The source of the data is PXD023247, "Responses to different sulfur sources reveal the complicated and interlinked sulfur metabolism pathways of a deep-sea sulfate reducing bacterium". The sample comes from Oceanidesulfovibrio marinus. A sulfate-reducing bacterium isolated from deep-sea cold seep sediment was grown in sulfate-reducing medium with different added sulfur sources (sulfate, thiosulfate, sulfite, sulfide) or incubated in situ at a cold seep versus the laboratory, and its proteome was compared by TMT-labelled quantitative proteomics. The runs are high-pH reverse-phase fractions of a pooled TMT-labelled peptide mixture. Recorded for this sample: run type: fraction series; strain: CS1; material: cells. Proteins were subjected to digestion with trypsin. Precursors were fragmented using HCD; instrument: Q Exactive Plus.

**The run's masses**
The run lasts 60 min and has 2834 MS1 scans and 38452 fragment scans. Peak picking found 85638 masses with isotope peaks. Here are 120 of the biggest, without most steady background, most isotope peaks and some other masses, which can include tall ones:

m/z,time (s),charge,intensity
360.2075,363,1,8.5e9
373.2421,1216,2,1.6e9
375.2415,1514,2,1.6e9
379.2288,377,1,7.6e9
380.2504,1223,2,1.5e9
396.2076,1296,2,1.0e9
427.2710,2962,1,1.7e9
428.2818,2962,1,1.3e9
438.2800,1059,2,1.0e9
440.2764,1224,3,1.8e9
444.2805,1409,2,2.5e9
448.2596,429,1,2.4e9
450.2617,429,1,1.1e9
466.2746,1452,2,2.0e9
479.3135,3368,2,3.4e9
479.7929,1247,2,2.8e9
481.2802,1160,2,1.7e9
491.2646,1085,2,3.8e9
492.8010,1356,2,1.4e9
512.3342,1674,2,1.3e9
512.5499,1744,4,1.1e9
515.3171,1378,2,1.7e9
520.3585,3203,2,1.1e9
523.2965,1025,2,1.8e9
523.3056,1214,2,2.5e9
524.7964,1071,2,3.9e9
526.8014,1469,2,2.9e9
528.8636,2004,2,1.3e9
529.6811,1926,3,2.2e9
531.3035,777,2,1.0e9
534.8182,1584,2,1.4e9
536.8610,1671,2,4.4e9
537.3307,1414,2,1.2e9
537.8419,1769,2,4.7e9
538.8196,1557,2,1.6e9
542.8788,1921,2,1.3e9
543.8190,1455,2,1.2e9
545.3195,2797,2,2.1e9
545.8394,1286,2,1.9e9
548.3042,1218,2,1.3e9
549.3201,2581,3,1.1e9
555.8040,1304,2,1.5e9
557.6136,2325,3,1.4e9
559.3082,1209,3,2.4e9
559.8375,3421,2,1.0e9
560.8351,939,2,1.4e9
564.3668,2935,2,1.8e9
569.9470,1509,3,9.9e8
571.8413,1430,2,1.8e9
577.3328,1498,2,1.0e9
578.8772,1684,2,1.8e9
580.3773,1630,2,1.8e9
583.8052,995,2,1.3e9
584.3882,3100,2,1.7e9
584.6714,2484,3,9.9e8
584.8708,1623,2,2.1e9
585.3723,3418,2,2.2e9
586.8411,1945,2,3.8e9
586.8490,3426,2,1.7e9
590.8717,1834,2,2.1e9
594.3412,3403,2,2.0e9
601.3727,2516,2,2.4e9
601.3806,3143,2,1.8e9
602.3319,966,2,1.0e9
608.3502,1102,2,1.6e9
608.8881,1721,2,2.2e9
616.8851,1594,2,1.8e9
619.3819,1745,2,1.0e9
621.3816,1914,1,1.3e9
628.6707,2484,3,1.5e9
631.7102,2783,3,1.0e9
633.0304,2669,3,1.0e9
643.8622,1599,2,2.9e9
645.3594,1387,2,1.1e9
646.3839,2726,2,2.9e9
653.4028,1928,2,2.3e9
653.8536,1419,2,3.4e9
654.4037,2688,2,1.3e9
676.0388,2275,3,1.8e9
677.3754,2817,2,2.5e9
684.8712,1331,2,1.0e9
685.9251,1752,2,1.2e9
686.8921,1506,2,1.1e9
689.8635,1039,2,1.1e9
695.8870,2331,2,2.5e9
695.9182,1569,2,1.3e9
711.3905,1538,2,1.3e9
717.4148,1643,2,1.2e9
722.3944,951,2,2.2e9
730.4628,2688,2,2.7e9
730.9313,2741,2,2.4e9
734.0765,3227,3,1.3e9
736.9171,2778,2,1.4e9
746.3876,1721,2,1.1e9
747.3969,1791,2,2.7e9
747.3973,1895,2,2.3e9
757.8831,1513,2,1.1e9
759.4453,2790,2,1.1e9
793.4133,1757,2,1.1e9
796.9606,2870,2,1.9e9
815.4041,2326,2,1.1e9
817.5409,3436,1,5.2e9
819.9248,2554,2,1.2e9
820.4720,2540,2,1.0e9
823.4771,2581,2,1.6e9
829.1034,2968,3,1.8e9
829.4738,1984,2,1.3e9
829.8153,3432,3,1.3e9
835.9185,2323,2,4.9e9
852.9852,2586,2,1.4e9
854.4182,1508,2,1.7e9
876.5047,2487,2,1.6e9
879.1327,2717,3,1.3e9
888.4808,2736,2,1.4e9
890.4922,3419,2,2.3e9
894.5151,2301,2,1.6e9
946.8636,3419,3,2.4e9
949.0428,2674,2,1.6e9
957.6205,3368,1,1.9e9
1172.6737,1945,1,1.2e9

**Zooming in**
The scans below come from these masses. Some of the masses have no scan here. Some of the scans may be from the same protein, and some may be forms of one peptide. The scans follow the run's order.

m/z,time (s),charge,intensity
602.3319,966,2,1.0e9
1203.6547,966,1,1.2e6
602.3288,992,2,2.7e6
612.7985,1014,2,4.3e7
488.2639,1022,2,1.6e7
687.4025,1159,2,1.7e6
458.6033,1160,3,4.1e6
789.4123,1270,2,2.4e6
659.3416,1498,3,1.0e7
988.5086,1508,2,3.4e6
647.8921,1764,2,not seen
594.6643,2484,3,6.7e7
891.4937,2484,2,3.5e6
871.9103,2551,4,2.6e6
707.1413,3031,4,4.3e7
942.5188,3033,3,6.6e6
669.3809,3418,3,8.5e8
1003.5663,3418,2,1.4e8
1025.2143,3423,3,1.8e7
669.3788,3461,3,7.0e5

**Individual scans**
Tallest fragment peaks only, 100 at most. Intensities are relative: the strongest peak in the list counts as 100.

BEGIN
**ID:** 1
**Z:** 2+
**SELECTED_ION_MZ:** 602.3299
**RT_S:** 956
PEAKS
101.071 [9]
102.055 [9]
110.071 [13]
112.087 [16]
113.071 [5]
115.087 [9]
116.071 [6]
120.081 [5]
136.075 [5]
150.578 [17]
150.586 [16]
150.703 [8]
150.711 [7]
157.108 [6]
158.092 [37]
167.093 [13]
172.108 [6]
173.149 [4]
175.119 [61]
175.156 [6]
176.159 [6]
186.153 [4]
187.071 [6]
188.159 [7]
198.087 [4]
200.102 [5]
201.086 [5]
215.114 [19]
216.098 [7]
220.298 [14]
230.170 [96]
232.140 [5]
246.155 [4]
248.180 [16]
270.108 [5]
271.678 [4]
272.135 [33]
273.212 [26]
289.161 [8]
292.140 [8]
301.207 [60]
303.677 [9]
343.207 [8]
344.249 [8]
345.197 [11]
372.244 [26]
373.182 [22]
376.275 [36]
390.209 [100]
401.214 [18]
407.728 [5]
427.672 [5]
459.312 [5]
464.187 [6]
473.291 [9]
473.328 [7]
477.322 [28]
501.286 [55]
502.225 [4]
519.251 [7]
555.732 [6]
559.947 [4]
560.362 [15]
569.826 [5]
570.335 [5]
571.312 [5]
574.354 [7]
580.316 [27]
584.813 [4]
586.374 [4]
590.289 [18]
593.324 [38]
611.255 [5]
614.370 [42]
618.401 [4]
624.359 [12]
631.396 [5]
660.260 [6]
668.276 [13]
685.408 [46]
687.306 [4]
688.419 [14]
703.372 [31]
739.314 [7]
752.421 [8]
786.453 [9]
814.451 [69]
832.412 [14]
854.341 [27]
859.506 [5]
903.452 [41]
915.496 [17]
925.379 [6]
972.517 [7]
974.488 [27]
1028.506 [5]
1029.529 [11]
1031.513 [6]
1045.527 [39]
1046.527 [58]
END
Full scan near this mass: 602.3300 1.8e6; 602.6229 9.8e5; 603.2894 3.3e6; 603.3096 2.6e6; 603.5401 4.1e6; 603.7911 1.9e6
Marked peaks:
102.055	immonium E
112.087	immonium R-NH3
157.108	y1-H2O
158.092	y1-NH3
175.119	y1
198.087	int(TGG-H2O)
201.086	int(AE)
215.114	y2-NH3
216.098	int(TGG)
230.170	cleaved tag
232.140	y2
272.135	y3-NH3
273.212	a1
289.161	y3
301.207	b1
344.249	a2
372.244	b2
373.182	y4-NH3
390.209	y4
473.291	a3
501.286	b3
502.225	y5-NH3
519.251	y5
586.374	a4
590.289	y6
593.324	parent-H2O^2
614.370	b4
685.408	b5
703.372	y7
786.453	a6
814.451	b6
832.412	y8
903.452	y9
915.496	b7
972.517	b8
Top hit: [TMT6plex]-AAELAETGGR
Assignment confidence: 0.99
Source protein: Phosphomethylpyrimidine synthase (thiC, A0ABX6NIP5)

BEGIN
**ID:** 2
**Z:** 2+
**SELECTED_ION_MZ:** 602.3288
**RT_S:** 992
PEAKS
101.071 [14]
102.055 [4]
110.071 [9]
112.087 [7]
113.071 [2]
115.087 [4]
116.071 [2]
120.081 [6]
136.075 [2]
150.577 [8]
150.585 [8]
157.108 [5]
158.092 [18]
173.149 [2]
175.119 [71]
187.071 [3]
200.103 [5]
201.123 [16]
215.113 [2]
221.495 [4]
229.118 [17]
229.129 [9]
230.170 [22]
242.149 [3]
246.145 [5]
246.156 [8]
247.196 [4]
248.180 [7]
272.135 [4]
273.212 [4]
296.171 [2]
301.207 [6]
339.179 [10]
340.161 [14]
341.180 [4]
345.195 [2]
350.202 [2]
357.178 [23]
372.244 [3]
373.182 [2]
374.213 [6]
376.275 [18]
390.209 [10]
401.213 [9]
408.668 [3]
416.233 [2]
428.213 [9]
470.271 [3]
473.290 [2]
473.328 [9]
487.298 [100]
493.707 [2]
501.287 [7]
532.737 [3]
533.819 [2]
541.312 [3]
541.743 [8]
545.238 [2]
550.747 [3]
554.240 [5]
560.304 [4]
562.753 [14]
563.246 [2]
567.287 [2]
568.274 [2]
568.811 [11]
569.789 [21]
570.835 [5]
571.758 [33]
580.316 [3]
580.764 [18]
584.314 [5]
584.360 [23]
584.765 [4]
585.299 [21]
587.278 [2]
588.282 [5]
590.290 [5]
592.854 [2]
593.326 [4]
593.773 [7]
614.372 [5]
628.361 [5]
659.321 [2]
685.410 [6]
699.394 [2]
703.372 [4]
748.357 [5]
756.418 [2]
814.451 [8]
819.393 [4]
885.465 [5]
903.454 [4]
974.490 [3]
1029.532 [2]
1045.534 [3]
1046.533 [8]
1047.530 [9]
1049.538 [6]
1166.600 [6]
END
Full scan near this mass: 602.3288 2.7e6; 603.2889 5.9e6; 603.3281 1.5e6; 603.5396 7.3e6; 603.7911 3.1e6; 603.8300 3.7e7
Same precursor as scan 1. The peaks in common include that scan's b4, b5, b6, y1, y4, y6, y7 and y9.
Marked peaks:
102.055	immonium E
112.087	immonium R-NH3
157.108	y1-H2O
158.092	y1-NH3
175.119	y1
215.113	y2-NH3
230.170	cleaved tag
272.135	y3-NH3
273.212	a1
301.207	b1
372.244	b2
373.182	y4-NH3
390.209	y4
473.290	a3
501.287	b3
590.290	y6
593.326	parent-H2O^2
614.372	b4
685.410	b5
703.372	y7
814.451	b6
903.454	y9
1029.532	b9
Top hit: [TMT6plex]-AAELAETGGR
Assignment confidence: 0.99
Source protein: Phosphomethylpyrimidine synthase (thiC, A0ABX6NIP5)

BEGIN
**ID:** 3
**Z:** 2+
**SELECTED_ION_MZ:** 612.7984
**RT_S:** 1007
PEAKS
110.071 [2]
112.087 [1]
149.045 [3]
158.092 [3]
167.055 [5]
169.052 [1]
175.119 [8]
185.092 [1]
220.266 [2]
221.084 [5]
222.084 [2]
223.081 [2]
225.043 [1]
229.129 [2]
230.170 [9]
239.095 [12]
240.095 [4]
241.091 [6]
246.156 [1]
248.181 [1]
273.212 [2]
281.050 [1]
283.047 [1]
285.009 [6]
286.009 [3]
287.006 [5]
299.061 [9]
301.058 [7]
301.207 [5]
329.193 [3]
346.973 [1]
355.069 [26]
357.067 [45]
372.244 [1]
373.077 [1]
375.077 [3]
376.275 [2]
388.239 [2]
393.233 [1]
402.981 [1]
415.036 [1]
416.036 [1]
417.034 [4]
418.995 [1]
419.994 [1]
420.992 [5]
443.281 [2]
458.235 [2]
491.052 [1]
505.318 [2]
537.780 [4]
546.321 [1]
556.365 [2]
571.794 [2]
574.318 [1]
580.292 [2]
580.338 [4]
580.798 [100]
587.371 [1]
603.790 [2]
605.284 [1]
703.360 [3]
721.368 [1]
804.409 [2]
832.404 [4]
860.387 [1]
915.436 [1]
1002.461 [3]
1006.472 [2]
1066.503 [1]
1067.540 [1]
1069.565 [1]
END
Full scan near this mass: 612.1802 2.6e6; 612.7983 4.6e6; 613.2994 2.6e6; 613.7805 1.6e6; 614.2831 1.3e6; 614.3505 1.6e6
Marked peaks:
112.087	immonium R-NH3
158.092	y1-NH3
175.119	y1
229.129	y2-NH3
230.170	cleaved tag
246.156	y2
273.212	a1
301.207	b1
329.193	y3-CH4SO
388.239	b2
458.235	y4-CH4SO
546.321	a3
574.318	b3
580.798	parent-CH4SO^2
603.790	parent-H2O^2
703.360	b4
804.409	a5
832.404	b5
860.387	y7-CH4SO
915.436	b6-CH4SO
Top hit: [TMT6plex]-ASWEEM[Oxidation]AR
Assignment confidence: 0.90
Source protein: Uncharacterized protein (E8L03_00325, A0ABX6NA38)

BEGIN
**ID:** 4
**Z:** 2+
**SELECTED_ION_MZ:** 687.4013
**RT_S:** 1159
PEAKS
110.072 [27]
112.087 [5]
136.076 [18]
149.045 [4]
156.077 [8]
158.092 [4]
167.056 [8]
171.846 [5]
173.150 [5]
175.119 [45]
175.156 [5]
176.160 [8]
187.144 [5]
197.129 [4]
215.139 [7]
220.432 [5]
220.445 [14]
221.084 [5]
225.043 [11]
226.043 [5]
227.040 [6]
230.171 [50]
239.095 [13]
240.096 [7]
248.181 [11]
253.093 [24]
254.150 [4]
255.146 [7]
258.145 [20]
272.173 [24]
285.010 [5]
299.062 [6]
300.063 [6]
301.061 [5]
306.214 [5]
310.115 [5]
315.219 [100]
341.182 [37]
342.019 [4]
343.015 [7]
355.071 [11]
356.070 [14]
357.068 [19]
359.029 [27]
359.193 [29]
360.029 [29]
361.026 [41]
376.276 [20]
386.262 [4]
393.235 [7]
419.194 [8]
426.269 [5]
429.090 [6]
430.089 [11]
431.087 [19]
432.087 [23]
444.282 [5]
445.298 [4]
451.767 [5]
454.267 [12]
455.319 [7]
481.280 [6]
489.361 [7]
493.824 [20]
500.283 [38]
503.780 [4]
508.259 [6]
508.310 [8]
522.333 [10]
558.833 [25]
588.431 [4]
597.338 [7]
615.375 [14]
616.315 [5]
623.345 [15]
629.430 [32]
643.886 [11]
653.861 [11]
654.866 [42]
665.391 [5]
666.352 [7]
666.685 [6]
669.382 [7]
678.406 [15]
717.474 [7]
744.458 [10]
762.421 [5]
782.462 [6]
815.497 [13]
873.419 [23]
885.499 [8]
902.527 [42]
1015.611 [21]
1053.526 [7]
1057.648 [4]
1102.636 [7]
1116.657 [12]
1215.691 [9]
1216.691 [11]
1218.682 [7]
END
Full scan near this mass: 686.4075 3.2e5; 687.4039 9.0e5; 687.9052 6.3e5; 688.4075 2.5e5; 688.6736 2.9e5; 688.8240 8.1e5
Marked peaks:
112.087	immonium R-NH3
158.092	y1-NH3
175.119	y1
230.171	cleaved tag
255.146	y2-NH3
258.145	b3
272.173	y2
341.182	b4-H2O
359.193	b4
451.767	y6^2
454.267	b5-H2O
508.310	y7^2
558.833	y8^2
615.375	y9^2
629.430	y3
643.886	y10^2
744.458	y4
815.497	y5
885.499	y6-NH3
902.527	y6
1015.611	y7
1102.636	b9
1116.657	y8
Top hit: SGLTISADK[TMT6plex]PR
Assignment confidence: 0.99
Source protein: Uncharacterized protein (E8L03_00325, A0ABX6NA38)

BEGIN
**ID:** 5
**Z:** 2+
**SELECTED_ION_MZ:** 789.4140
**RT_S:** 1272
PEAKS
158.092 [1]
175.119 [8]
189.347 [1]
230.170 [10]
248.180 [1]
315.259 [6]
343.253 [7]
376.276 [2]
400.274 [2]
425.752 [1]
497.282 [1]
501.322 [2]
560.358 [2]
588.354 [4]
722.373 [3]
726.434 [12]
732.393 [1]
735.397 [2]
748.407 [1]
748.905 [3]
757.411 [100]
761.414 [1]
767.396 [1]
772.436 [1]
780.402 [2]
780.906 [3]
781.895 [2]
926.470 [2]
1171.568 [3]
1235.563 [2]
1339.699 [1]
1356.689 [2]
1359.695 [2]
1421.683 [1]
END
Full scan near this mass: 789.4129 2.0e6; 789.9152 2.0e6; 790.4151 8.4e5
Marked peaks:
158.092	y1-NH3
175.119	y1
230.170	cleaved tag
315.259	a1
343.253	b1
400.274	b2
501.322	b3
560.358	a4
588.354	b4
757.411	parent-CH4SO^2
780.402	parent-H2O^2
780.906	parent-H2O^2 13C
926.470	y8-CH4SO
1171.568	y11-CH4SO
1235.563	y11
1339.699	b11-CH4SO
Top hit: [TMT6plex]-IGTSPM[Oxidation]LNNTER
Assignment confidence: 0.75
Lower-ranked matches: something unlisted (0.25)
Source protein: Phosphomethylpyrimidine synthase (thiC, A0ABX6NIP5), if the peptide is right

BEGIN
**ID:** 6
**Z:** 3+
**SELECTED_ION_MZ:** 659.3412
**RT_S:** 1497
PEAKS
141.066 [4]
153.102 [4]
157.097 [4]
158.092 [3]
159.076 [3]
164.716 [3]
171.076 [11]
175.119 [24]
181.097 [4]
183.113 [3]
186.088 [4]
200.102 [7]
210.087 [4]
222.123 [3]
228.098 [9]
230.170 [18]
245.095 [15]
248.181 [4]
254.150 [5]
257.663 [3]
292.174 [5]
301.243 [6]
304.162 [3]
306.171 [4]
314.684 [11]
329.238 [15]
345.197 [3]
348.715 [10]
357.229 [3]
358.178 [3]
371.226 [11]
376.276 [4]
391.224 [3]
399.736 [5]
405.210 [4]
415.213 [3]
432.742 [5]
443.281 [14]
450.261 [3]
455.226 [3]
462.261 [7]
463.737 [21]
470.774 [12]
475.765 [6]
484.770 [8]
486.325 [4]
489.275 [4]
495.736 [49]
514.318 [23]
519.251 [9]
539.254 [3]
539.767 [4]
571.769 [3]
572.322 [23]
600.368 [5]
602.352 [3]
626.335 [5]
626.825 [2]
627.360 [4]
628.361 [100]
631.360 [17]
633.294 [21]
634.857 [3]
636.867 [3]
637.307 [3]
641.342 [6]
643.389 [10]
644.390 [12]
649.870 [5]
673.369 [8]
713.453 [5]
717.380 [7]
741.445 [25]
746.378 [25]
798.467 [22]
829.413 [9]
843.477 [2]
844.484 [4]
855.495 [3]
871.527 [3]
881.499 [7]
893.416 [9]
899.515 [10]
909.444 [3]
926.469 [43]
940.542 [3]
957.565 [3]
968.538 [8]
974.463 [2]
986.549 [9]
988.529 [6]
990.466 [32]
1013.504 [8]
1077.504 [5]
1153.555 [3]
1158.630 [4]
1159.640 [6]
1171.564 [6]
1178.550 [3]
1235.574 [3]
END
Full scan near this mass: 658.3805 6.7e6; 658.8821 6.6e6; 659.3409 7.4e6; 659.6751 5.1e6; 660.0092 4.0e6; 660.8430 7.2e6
Marked peaks:
141.066	int(GT-H2O)
158.092	y1-NH3
159.076	int(GT)
175.119	y1
186.088	int(NA)
230.170	cleaved tag
245.095	int(PM[Oxidation])
301.243	a1
304.162	y2
329.238	b1
358.178	int(PM[Oxidation]L)
405.210	y3
443.281	b2
463.737	y8-CH4SO^2
486.325	a3
495.736	y8^2
514.318	b3
519.251	y4
539.254	y9^2
600.368	a4
628.361	b4
633.294	y5
713.453	a5
741.445	b5
746.378	y6
798.467	b6
829.413	y7-CH4SO
881.499	b7-H2O
893.416	y7
899.515	b7
926.469	y8-CH4SO
968.538	b8-H2O
986.549	b8
990.466	y8
1013.504	y9-CH4SO
1077.504	y9
1171.564	y11-CH4SO
1178.550	y10
1235.574	y11
Top hit: [TMT6plex]-VNANIGTSPM[Oxidation]LNNTER
Assignment confidence: 0.99
Source protein: Phosphomethylpyrimidine synthase (thiC, A0ABX6NIP5)

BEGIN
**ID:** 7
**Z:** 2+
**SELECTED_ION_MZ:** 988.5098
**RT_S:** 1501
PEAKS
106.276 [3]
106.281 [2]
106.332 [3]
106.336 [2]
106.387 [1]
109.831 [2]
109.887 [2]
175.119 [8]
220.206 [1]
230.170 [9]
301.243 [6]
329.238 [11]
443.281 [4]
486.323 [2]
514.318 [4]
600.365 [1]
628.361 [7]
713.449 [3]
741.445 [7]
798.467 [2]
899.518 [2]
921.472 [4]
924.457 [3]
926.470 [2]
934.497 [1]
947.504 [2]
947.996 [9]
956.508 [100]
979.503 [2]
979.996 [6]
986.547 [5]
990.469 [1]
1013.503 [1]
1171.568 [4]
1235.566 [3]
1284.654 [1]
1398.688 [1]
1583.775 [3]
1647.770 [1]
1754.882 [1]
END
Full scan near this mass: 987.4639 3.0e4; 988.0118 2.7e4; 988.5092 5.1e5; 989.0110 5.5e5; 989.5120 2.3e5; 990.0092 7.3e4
The same neutral mass as scan 6, in a different charge state and at about the same time. The peaks in common include that scan's b4, b5, b6, b7, b8, y1, y8 and y11.
Marked peaks:
175.119	y1
230.170	cleaved tag
301.243	a1
329.238	b1
443.281	b2
486.323	a3
514.318	b3
600.365	a4
628.361	b4
713.449	a5
741.445	b5
798.467	b6
899.518	b7
926.470	y8-CH4SO
956.508	parent-CH4SO^2
979.503	parent-H2O^2
979.996	parent-NH3^2
986.547	b8
990.469	y8
1013.503	y9-CH4SO
1171.568	y11-CH4SO
1235.566	y11
1284.654	y12-CH4SO
1398.688	y13-CH4SO
1583.775	y15-CH4SO
1647.770	y15
Top hit: [TMT6plex]-VNANIGTSPM[Oxidation]LNNTER
Assignment confidence: 0.99
Source protein: Phosphomethylpyrimidine synthase (thiC, A0ABX6NIP5)

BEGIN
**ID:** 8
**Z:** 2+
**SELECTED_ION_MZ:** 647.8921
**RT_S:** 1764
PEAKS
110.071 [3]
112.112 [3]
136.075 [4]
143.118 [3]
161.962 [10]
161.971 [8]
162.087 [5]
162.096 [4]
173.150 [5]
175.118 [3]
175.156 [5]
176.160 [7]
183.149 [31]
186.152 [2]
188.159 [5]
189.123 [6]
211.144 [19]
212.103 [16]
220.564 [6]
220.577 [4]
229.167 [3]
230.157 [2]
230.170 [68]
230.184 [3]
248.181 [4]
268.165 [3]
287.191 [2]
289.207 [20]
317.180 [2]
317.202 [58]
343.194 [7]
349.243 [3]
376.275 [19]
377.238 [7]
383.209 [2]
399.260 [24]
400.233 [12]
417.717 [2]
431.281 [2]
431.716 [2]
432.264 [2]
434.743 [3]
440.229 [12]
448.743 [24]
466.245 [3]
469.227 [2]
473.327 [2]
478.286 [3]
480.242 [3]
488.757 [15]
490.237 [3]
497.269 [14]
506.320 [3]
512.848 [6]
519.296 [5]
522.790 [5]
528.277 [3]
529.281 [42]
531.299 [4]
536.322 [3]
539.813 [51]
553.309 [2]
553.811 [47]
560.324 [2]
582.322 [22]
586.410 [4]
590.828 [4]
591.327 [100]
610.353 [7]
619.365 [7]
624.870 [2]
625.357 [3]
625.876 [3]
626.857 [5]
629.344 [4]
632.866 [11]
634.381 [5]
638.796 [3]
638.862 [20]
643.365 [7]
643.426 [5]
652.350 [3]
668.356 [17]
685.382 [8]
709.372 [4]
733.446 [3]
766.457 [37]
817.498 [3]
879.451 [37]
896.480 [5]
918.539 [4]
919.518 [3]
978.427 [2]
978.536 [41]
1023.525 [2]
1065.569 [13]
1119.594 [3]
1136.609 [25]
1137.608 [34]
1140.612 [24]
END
Marked peaks:
230.170	cleaved tag
349.243	a1
376.275	y1
377.238	b1
478.286	b2
586.410	y3
652.350	b4
709.372	b5
817.498	y6
918.539	y7
Top hit: [TMT6plex]-FTSSGPIK[TMT6plex]
Assignment confidence: 0.50
Lower-ranked matches: something unlisted (0.50)
Source protein: Uncharacterized protein (E8L03_00325, A0ABX6NA38), if the peptide is right

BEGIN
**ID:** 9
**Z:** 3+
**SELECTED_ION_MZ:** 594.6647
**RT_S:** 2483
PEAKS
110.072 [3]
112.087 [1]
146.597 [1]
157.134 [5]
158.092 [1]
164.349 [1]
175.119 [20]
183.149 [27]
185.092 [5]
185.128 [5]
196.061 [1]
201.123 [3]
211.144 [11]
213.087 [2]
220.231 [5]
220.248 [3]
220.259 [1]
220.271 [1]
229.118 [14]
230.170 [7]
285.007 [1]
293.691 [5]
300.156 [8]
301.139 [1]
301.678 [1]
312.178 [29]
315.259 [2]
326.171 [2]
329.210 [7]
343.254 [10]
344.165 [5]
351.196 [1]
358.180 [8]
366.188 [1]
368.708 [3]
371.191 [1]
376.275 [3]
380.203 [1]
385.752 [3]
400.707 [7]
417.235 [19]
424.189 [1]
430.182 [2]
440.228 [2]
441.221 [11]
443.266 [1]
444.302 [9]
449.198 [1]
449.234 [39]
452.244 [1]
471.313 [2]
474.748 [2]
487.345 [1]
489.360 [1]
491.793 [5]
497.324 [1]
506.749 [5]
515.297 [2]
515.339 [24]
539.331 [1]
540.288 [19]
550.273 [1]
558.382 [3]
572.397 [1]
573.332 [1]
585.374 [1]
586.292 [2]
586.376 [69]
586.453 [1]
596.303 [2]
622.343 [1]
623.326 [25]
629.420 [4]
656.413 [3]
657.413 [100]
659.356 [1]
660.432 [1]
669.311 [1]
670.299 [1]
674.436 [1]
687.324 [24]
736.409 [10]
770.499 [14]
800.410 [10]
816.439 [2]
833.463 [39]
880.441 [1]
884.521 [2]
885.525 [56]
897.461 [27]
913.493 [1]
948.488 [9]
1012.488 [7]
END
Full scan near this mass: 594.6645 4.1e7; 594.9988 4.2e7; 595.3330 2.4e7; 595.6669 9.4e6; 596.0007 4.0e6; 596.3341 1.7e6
Marked peaks:
110.072	immonium H
112.087	immonium R-NH3
157.134	int(AL-CO)
158.092	y1-NH3
175.119	y1
183.149	int(PL-CO)
185.092	int(DP-CO)
185.128	int(AL)
201.123	int(LD-CO)
211.144	int(PL)
213.087	int(DP)
229.118	int(LD)
230.170	cleaved tag
300.156	int(ALD)
312.178	y2
315.259	a1
326.171	int(LDP)
343.254	b1
344.165	y5^2
358.180	int(PLM[Oxidation])
368.708	y6-CH4SO^2
371.191	int(AALD)
400.707	y6^2
417.235	y7-CH4SO^2
424.189	y3-NH3
440.228	y7-H2O^2
441.221	y3
444.302	b2
449.234	y7^2
474.748	y8-CH4SO^2
487.345	a3
497.324	b3-H2O
506.749	y8^2
515.339	b3
540.288	y4
558.382	a4
573.332	parent-CH4SO^3
586.292	int(PLM[Oxidation]VE)
586.376	b4
623.326	y5-CH4SO
629.420	a5
657.413	b5
669.311	y5-H2O
670.299	y5-NH3
687.324	y5
736.409	y6-CH4SO
770.499	b6
800.410	y6
833.463	y7-CH4SO
880.441	y7-NH3
885.525	b7
897.461	y7
948.488	y8-CH4SO
1012.488	y8
Top hit: [TMT6plex]-LTAAALDPLM[Oxidation]VEHR
Assignment confidence: 0.99
Source protein: Phosphomethylpyrimidine synthase (thiC, A0ABX6NIP5)

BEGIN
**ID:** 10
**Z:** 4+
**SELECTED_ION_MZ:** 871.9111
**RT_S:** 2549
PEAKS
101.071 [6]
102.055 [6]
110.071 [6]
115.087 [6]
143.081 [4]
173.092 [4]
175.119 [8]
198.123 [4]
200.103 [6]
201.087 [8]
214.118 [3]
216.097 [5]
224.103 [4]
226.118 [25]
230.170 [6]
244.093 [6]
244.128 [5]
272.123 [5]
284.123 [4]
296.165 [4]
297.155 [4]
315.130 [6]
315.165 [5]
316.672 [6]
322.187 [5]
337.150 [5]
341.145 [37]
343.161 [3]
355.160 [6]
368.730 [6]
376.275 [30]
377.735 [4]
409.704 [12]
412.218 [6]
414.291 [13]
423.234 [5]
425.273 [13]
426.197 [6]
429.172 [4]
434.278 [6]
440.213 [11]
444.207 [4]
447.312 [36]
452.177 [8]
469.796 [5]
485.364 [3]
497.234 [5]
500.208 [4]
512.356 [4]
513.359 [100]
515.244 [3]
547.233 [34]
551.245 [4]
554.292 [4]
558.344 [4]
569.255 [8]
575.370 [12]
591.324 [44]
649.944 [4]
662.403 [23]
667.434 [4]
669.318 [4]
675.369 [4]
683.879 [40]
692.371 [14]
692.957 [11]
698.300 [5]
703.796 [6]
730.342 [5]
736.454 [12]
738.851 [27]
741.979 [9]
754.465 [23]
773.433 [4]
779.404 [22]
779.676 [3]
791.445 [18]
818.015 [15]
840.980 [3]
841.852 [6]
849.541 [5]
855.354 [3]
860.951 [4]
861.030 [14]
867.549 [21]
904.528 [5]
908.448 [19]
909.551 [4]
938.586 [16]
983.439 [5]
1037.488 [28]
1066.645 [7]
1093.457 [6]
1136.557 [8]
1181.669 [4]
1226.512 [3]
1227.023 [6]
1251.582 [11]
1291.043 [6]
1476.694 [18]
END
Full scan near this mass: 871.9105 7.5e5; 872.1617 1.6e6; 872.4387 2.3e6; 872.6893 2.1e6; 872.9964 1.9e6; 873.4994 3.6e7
Marked peaks:
101.071	immonium Q
102.055	immonium E
110.071	immonium H
230.170	cleaved tag
316.672	b3^2
376.275	y1
409.704	b5^2
447.312	y2
547.233	b7^2
558.344	y3-NH3
575.370	y3
649.944	b14^3
662.403	y4
692.957	b15^3
703.796	b10^2
741.979	b16^3
773.433	y5-H2O
779.676	b17^3
791.445	y5
818.015	b18^3
841.852	b12^2
861.030	b19^3
904.528	y6
1093.457	b7
1226.512	b18^2
1227.023	b18^2 13C
1291.043	b19^2
Top hit: [TMT6plex]-RMDADC[Carbamidomethyl]DPTDFEHQEFLDEIESQAK[TMT6plex]
Assignment confidence: 0.99
Source protein: Phosphomethylpyrimidine synthase (thiC, A0ABX6NIP5)
Probably mixed in: [TMT6plex]-ALVPGSIAQDNAEATAAAEPQDVEESTPATFR [z=4] - y1 175.119, y2 322.187, b2 414.291, y3 423.234, b3 513.359, y5 591.324, b5 667.434, y6 692.371, b6 754.465, y7 779.404, b7 867.549, y8 908.448, b8 938.586, y9 1037.488, b9 1066.645, y10 1136.557, b10 1181.669, y11 1251.582, y13 1476.694

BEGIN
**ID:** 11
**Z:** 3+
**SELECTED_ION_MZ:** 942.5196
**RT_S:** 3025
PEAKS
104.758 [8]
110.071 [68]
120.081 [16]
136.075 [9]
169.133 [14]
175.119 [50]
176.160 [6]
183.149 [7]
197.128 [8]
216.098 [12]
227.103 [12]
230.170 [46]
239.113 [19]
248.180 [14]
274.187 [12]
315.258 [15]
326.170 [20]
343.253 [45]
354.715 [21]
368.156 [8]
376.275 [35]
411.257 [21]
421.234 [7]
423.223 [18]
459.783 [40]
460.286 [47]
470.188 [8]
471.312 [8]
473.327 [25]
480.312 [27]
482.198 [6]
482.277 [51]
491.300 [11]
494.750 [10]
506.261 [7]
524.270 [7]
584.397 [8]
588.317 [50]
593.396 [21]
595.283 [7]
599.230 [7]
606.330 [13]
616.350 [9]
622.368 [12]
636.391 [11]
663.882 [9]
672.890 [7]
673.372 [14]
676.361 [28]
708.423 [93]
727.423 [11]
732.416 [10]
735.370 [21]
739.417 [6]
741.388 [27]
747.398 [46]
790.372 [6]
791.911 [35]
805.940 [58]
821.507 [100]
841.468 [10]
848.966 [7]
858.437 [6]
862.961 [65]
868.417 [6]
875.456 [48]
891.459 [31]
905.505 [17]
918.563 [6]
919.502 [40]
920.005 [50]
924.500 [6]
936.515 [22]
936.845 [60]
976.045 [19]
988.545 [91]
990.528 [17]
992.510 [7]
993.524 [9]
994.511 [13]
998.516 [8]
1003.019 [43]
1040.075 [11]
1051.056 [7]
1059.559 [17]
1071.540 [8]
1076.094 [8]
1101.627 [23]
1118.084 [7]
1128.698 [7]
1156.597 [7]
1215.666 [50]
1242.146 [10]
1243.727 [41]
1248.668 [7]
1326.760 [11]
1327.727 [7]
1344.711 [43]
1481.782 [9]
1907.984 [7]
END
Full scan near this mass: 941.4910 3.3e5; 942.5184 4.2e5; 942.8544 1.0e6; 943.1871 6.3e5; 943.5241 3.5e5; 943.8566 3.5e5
Marked peaks:
110.071	immonium H
175.119	y1
230.170	cleaved tag
239.113	int(TH)
274.187	y2
315.258	a1
326.170	int(DLP)
343.253	b1
354.715	b4^2
368.156	int(THE)
411.257	b5^2
423.223	int(DLPP)
459.783	b6^2
460.286	y4
480.312	b2
482.198	int(THEN)
524.270	int(PPLDT)
593.396	b3
622.368	b9^2
663.882	b10-H2O^2
672.890	b10^2
676.361	y6
708.423	b4
732.416	b11-H2O^2
741.388	y13^2
747.398	y7
791.911	y14^2
805.940	b12^2
821.507	b5
858.437	y8-NH3
862.961	b13^2
875.456	y8
918.563	b6
919.502	b14^2
920.005	b14^2 13C
936.515	parent-H2O^3
936.845	parent-NH3^3
976.045	b15^2
988.545	y9
994.511	y18-NH3^2
1003.019	y18^2
1040.075	b16^2
1051.056	y19-NH3^2
1059.559	y19^2
1101.627	y10
1128.698	b8
1215.666	y11
1242.146	y22^2
1243.727	b9
1326.760	b10-H2O
1344.711	y12
1481.782	y13
1907.984	y17
Top hit: [TMT6plex]-LHIDLPPLDTHENILQASESVVR
Assignment confidence: 0.99
Source protein: Uncharacterized protein (E8L03_00325, A0ABX6NA38)

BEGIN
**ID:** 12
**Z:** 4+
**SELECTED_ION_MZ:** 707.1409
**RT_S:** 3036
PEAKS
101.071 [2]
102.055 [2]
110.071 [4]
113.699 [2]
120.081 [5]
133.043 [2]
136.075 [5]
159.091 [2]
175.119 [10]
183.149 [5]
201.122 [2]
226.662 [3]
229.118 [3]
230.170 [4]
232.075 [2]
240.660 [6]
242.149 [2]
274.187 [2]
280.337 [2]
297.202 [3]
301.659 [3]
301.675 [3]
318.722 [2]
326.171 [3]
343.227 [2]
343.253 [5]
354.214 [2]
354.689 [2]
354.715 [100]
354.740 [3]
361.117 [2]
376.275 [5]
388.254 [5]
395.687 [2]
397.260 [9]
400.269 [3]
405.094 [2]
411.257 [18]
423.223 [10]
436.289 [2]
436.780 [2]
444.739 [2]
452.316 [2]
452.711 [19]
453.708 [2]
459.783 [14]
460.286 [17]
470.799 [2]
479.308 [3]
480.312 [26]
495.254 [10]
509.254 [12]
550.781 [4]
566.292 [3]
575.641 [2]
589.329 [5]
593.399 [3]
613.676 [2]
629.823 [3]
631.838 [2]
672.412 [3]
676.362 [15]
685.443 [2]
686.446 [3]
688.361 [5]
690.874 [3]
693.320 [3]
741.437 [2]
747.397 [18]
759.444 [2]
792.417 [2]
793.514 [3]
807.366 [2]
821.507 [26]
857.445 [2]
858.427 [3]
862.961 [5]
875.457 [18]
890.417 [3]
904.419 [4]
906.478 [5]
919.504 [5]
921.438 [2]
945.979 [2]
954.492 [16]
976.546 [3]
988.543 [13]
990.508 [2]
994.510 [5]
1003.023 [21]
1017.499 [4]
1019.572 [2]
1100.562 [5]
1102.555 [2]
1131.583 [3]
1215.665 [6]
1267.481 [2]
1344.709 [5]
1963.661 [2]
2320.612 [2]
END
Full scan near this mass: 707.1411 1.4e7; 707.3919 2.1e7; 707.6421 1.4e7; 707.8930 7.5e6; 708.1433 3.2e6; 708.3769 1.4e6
The same neutral mass as scan 11, in a different charge state and at about the same time. Shared peaks include scan 11's y4, y6, y7, y8, y9, y11, y12 and y18^2.
Marked peaks:
101.071	immonium Q
102.055	immonium E
110.071	immonium H
175.119	y1
201.122	int(ID-CO)
229.118	int(ID)
230.170	cleaved tag
240.660	b2^2
242.149	int(LQ)
274.187	y2
297.202	b3^2
326.171	int(DLP)
343.253	b1
354.715	b4^2
411.257	b5^2
423.223	int(DLPP)
452.316	a2
459.783	b6^2
460.286	y4
480.312	b2
575.641	b13^3
589.329	y5
593.399	b3
676.362	y6
693.320	int(PLDTHE)
747.397	y7
793.514	a5
821.507	b5
857.445	y8-H2O
858.427	y8-NH3
862.961	b13^2
875.457	y8
919.504	b14^2
945.979	y17-NH3^2
954.492	y17^2
988.543	y9
994.510	y18-NH3^2
1003.023	y18^2
1215.665	y11
1344.709	y12
Top hit: [TMT6plex]-LHIDLPPLDTHENILQASESVVR
Assignment confidence: 0.99
Source protein: Uncharacterized protein (E8L03_00325, A0ABX6NA38)

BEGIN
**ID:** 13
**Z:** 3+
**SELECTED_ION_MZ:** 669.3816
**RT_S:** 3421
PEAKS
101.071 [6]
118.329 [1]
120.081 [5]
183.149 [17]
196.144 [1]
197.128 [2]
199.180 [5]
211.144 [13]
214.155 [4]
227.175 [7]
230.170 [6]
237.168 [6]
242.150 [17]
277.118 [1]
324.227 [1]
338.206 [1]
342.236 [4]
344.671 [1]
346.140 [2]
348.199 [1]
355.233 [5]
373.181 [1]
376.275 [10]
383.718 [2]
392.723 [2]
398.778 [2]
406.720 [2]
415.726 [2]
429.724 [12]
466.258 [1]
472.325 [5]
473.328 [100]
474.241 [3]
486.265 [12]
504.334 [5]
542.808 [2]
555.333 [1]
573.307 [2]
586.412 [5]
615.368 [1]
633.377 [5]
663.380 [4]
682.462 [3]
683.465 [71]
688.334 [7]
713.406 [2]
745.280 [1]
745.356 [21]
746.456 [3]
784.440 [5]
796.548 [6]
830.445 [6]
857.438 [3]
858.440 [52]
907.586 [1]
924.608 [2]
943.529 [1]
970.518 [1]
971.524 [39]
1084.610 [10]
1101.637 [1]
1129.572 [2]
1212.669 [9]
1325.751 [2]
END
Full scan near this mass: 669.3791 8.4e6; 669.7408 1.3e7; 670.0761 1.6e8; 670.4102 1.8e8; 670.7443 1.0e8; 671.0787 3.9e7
Marked peaks:
101.071	immonium Q
120.081	immonium F
230.170	cleaved tag
376.275	y1
504.334	y2
555.333	b3
615.368	y3-H2O
633.377	y3
663.380	parent-H2O^3
713.406	b5
746.456	y4
784.440	b6
1129.572	b9-H2O
Top hit: [TMT6plex]-DPIGTAFESLLEQK[TMT6plex]
Assignment confidence: 0.90
Source protein: Uncharacterized protein (E8L03_00325, A0ABX6NA38)
Probably mixed in: [TMT6plex]-EDVDGILLQLPLPK[TMT6plex] [z=3] - y2 473.328, b2 474.241, b3 573.307, y3 586.412, y4 683.465, b4 688.334, b5 745.356, y5 796.548, b6 858.440, y6 924.608, b7 971.524, b8 1084.610, b9 1212.669, b10 1325.751

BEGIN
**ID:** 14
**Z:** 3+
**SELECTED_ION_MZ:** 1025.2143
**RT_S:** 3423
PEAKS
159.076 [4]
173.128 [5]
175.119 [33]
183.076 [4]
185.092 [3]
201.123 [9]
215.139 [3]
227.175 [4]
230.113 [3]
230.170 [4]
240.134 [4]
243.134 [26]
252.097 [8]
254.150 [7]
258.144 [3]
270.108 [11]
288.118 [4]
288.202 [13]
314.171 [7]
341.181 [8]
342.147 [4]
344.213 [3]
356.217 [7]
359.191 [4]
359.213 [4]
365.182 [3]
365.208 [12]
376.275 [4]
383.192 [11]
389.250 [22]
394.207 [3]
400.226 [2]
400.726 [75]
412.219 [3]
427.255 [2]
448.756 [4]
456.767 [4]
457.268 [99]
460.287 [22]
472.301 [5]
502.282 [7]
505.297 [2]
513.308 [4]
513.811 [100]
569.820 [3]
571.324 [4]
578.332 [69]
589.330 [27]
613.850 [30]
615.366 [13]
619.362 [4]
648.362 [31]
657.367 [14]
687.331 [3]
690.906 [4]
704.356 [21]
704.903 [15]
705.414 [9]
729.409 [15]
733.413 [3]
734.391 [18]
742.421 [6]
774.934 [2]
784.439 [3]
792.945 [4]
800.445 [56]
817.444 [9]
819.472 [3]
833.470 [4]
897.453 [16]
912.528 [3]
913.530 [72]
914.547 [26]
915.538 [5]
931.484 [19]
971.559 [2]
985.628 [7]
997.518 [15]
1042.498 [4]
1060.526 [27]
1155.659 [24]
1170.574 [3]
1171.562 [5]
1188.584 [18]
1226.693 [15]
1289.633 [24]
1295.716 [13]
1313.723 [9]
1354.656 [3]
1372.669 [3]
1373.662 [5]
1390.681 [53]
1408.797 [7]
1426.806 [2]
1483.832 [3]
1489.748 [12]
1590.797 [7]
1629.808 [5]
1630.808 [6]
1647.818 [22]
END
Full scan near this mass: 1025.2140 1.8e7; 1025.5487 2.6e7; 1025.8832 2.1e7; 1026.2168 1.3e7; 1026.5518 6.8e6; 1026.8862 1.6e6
Marked peaks:
159.076	int(SA)
173.128	int(SL-CO)
175.119	y1
201.123	int(SL)
215.139	int(TI)
227.175	int(LL)
230.113	int(TQ)
230.170	cleaved tag
240.134	int(SLG-H2O)
243.134	int(LE)
258.144	int(SLG)
270.108	int(EAS-H2O)
288.118	int(EAS)
288.202	y2
314.171	int(LEA)
344.213	b1
356.217	int(LLE)
359.191	int(SLGT)
389.250	y3
427.255	int(ALLE)
460.287	y4
502.282	b3
571.324	y5-H2O
589.330	y5
615.366	b4
687.331	y6-NH3
704.356	y6
729.409	b5
800.445	b6
817.444	y7
913.530	b7
931.484	y8
1060.526	y9
1155.659	b9
1170.574	y10-H2O
1171.562	y10-NH3
1188.584	y10
1226.693	b10
1289.633	y11
1295.716	b11-H2O
1313.723	b11
1372.669	y12-H2O
1373.662	y12-NH3
1390.681	y12
1408.797	b12-H2O
1426.806	b12
1483.832	b13
1489.748	y13
1590.797	y14
1629.808	y15-H2O
1630.808	y15-H2O 13C
1647.818	y15
Top hit: [TMT6plex]-NSALNALLEASLGTVTTQENLDEATIR
Assignment confidence: 0.99
Source protein: Phosphomethylpyrimidine synthase (thiC, A0ABX6NIP5)

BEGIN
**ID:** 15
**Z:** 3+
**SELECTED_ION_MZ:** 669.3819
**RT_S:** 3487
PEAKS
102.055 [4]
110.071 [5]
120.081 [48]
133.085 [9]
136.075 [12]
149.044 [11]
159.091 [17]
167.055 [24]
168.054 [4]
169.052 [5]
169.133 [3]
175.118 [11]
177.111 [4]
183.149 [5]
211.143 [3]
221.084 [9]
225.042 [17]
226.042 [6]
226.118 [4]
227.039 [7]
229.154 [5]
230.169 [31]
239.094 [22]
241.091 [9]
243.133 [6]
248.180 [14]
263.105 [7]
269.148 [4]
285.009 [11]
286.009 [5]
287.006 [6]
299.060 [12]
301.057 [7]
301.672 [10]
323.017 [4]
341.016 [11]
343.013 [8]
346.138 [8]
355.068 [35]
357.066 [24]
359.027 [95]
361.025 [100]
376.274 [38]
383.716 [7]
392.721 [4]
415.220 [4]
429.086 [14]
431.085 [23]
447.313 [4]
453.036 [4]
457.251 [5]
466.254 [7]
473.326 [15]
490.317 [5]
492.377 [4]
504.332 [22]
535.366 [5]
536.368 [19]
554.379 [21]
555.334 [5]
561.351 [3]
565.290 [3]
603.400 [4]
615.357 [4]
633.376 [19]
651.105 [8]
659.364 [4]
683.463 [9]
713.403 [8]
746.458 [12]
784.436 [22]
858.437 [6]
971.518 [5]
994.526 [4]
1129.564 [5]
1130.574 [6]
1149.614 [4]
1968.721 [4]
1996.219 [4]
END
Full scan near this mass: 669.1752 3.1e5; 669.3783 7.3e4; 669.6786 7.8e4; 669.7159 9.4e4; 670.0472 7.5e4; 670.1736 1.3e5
Same precursor as scan 13. Recurring here: scan 13's b3, b5, b6, y1, y2, y3 and y4.
Marked peaks:
102.055	immonium E
120.081	immonium F
230.169	cleaved tag
376.274	y1
504.332	y2
555.334	b3
615.357	y3-H2O
633.376	y3
713.403	b5
746.458	y4
784.436	b6
1129.564	b9-H2O
1130.574	b9-H2O 13C
Top hit: [TMT6plex]-DPIGTAFESLLEQK[TMT6plex]
Assignment confidence: 0.99
Source protein: Uncharacterized protein (E8L03_00325, A0ABX6NA38)

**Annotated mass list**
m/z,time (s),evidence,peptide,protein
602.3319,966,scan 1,[TMT6plex]-AAELAETGGR,thiC
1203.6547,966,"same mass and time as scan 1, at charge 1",[TMT6plex]-AAELAETGGR,thiC
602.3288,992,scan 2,[TMT6plex]-AAELAETGGR,thiC
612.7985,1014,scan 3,[TMT6plex]-ASWEEM[Oxidation]AR,Uncharacterized protein (A0ABX6NA38)
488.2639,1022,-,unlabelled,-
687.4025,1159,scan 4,SGLTISADK[TMT6plex]PR,Uncharacterized protein (A0ABX6NA38)
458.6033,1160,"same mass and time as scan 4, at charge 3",SGLTISADK[TMT6plex]PR,Uncharacterized protein (A0ABX6NA38)
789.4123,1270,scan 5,[TMT6plex]-IGTSPM[Oxidation]LNNTER (uncertain),"thiC, if the peptide is right"
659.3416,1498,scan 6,[TMT6plex]-VNANIGTSPM[Oxidation]LNNTER,thiC
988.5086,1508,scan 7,[TMT6plex]-VNANIGTSPM[Oxidation]LNNTER,thiC
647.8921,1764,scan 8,[TMT6plex]-FTSSGPIK[TMT6plex] (uncertain),"Uncharacterized protein (A0ABX6NA38), if the peptide is right"
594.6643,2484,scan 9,[TMT6plex]-LTAAALDPLM[Oxidation]VEHR,thiC
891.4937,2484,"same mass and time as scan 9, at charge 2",[TMT6plex]-LTAAALDPLM[Oxidation]VEHR,thiC
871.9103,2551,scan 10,[TMT6plex]-RMDADC[Carbamidomethyl]DPTDFEHQEFLDEIESQAK[TMT6plex],thiC
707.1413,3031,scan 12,[TMT6plex]-LHIDLPPLDTHENILQASESVVR,Uncharacterized protein (A0ABX6NA38)
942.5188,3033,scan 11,[TMT6plex]-LHIDLPPLDTHENILQASESVVR,Uncharacterized protein (A0ABX6NA38)
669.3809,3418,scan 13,[TMT6plex]-DPIGTAFESLLEQK[TMT6plex],Uncharacterized protein (A0ABX6NA38)
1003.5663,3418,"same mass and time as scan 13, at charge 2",[TMT6plex]-DPIGTAFESLLEQK[TMT6plex],Uncharacterized protein (A0ABX6NA38)
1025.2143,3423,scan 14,[TMT6plex]-NSALNALLEASLGTVTTQENLDEATIR,thiC
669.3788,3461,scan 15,[TMT6plex]-DPIGTAFESLLEQK[TMT6plex],Uncharacterized protein (A0ABX6NA38)

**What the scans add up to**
- Scans 1, 2, 6, 7, 9, 10 and 14: 5 peptides of Phosphomethylpyrimidine synthase (thiC, A0ABX6NIP5). These scans cover residues 7-33, 65-80, 132-156, 172-181 and 386-399 of its 425 residues. Scan 5 may belong here too.
- Scans 3, 4, 11, 12, 13 and 15: 4 peptides of Uncharacterized protein (E8L03_00325, A0ABX6NA38). These scans cover residues 45-52, 346-359, 434-444 and 529-551 of its 610 residues. Scan 8 may belong here too.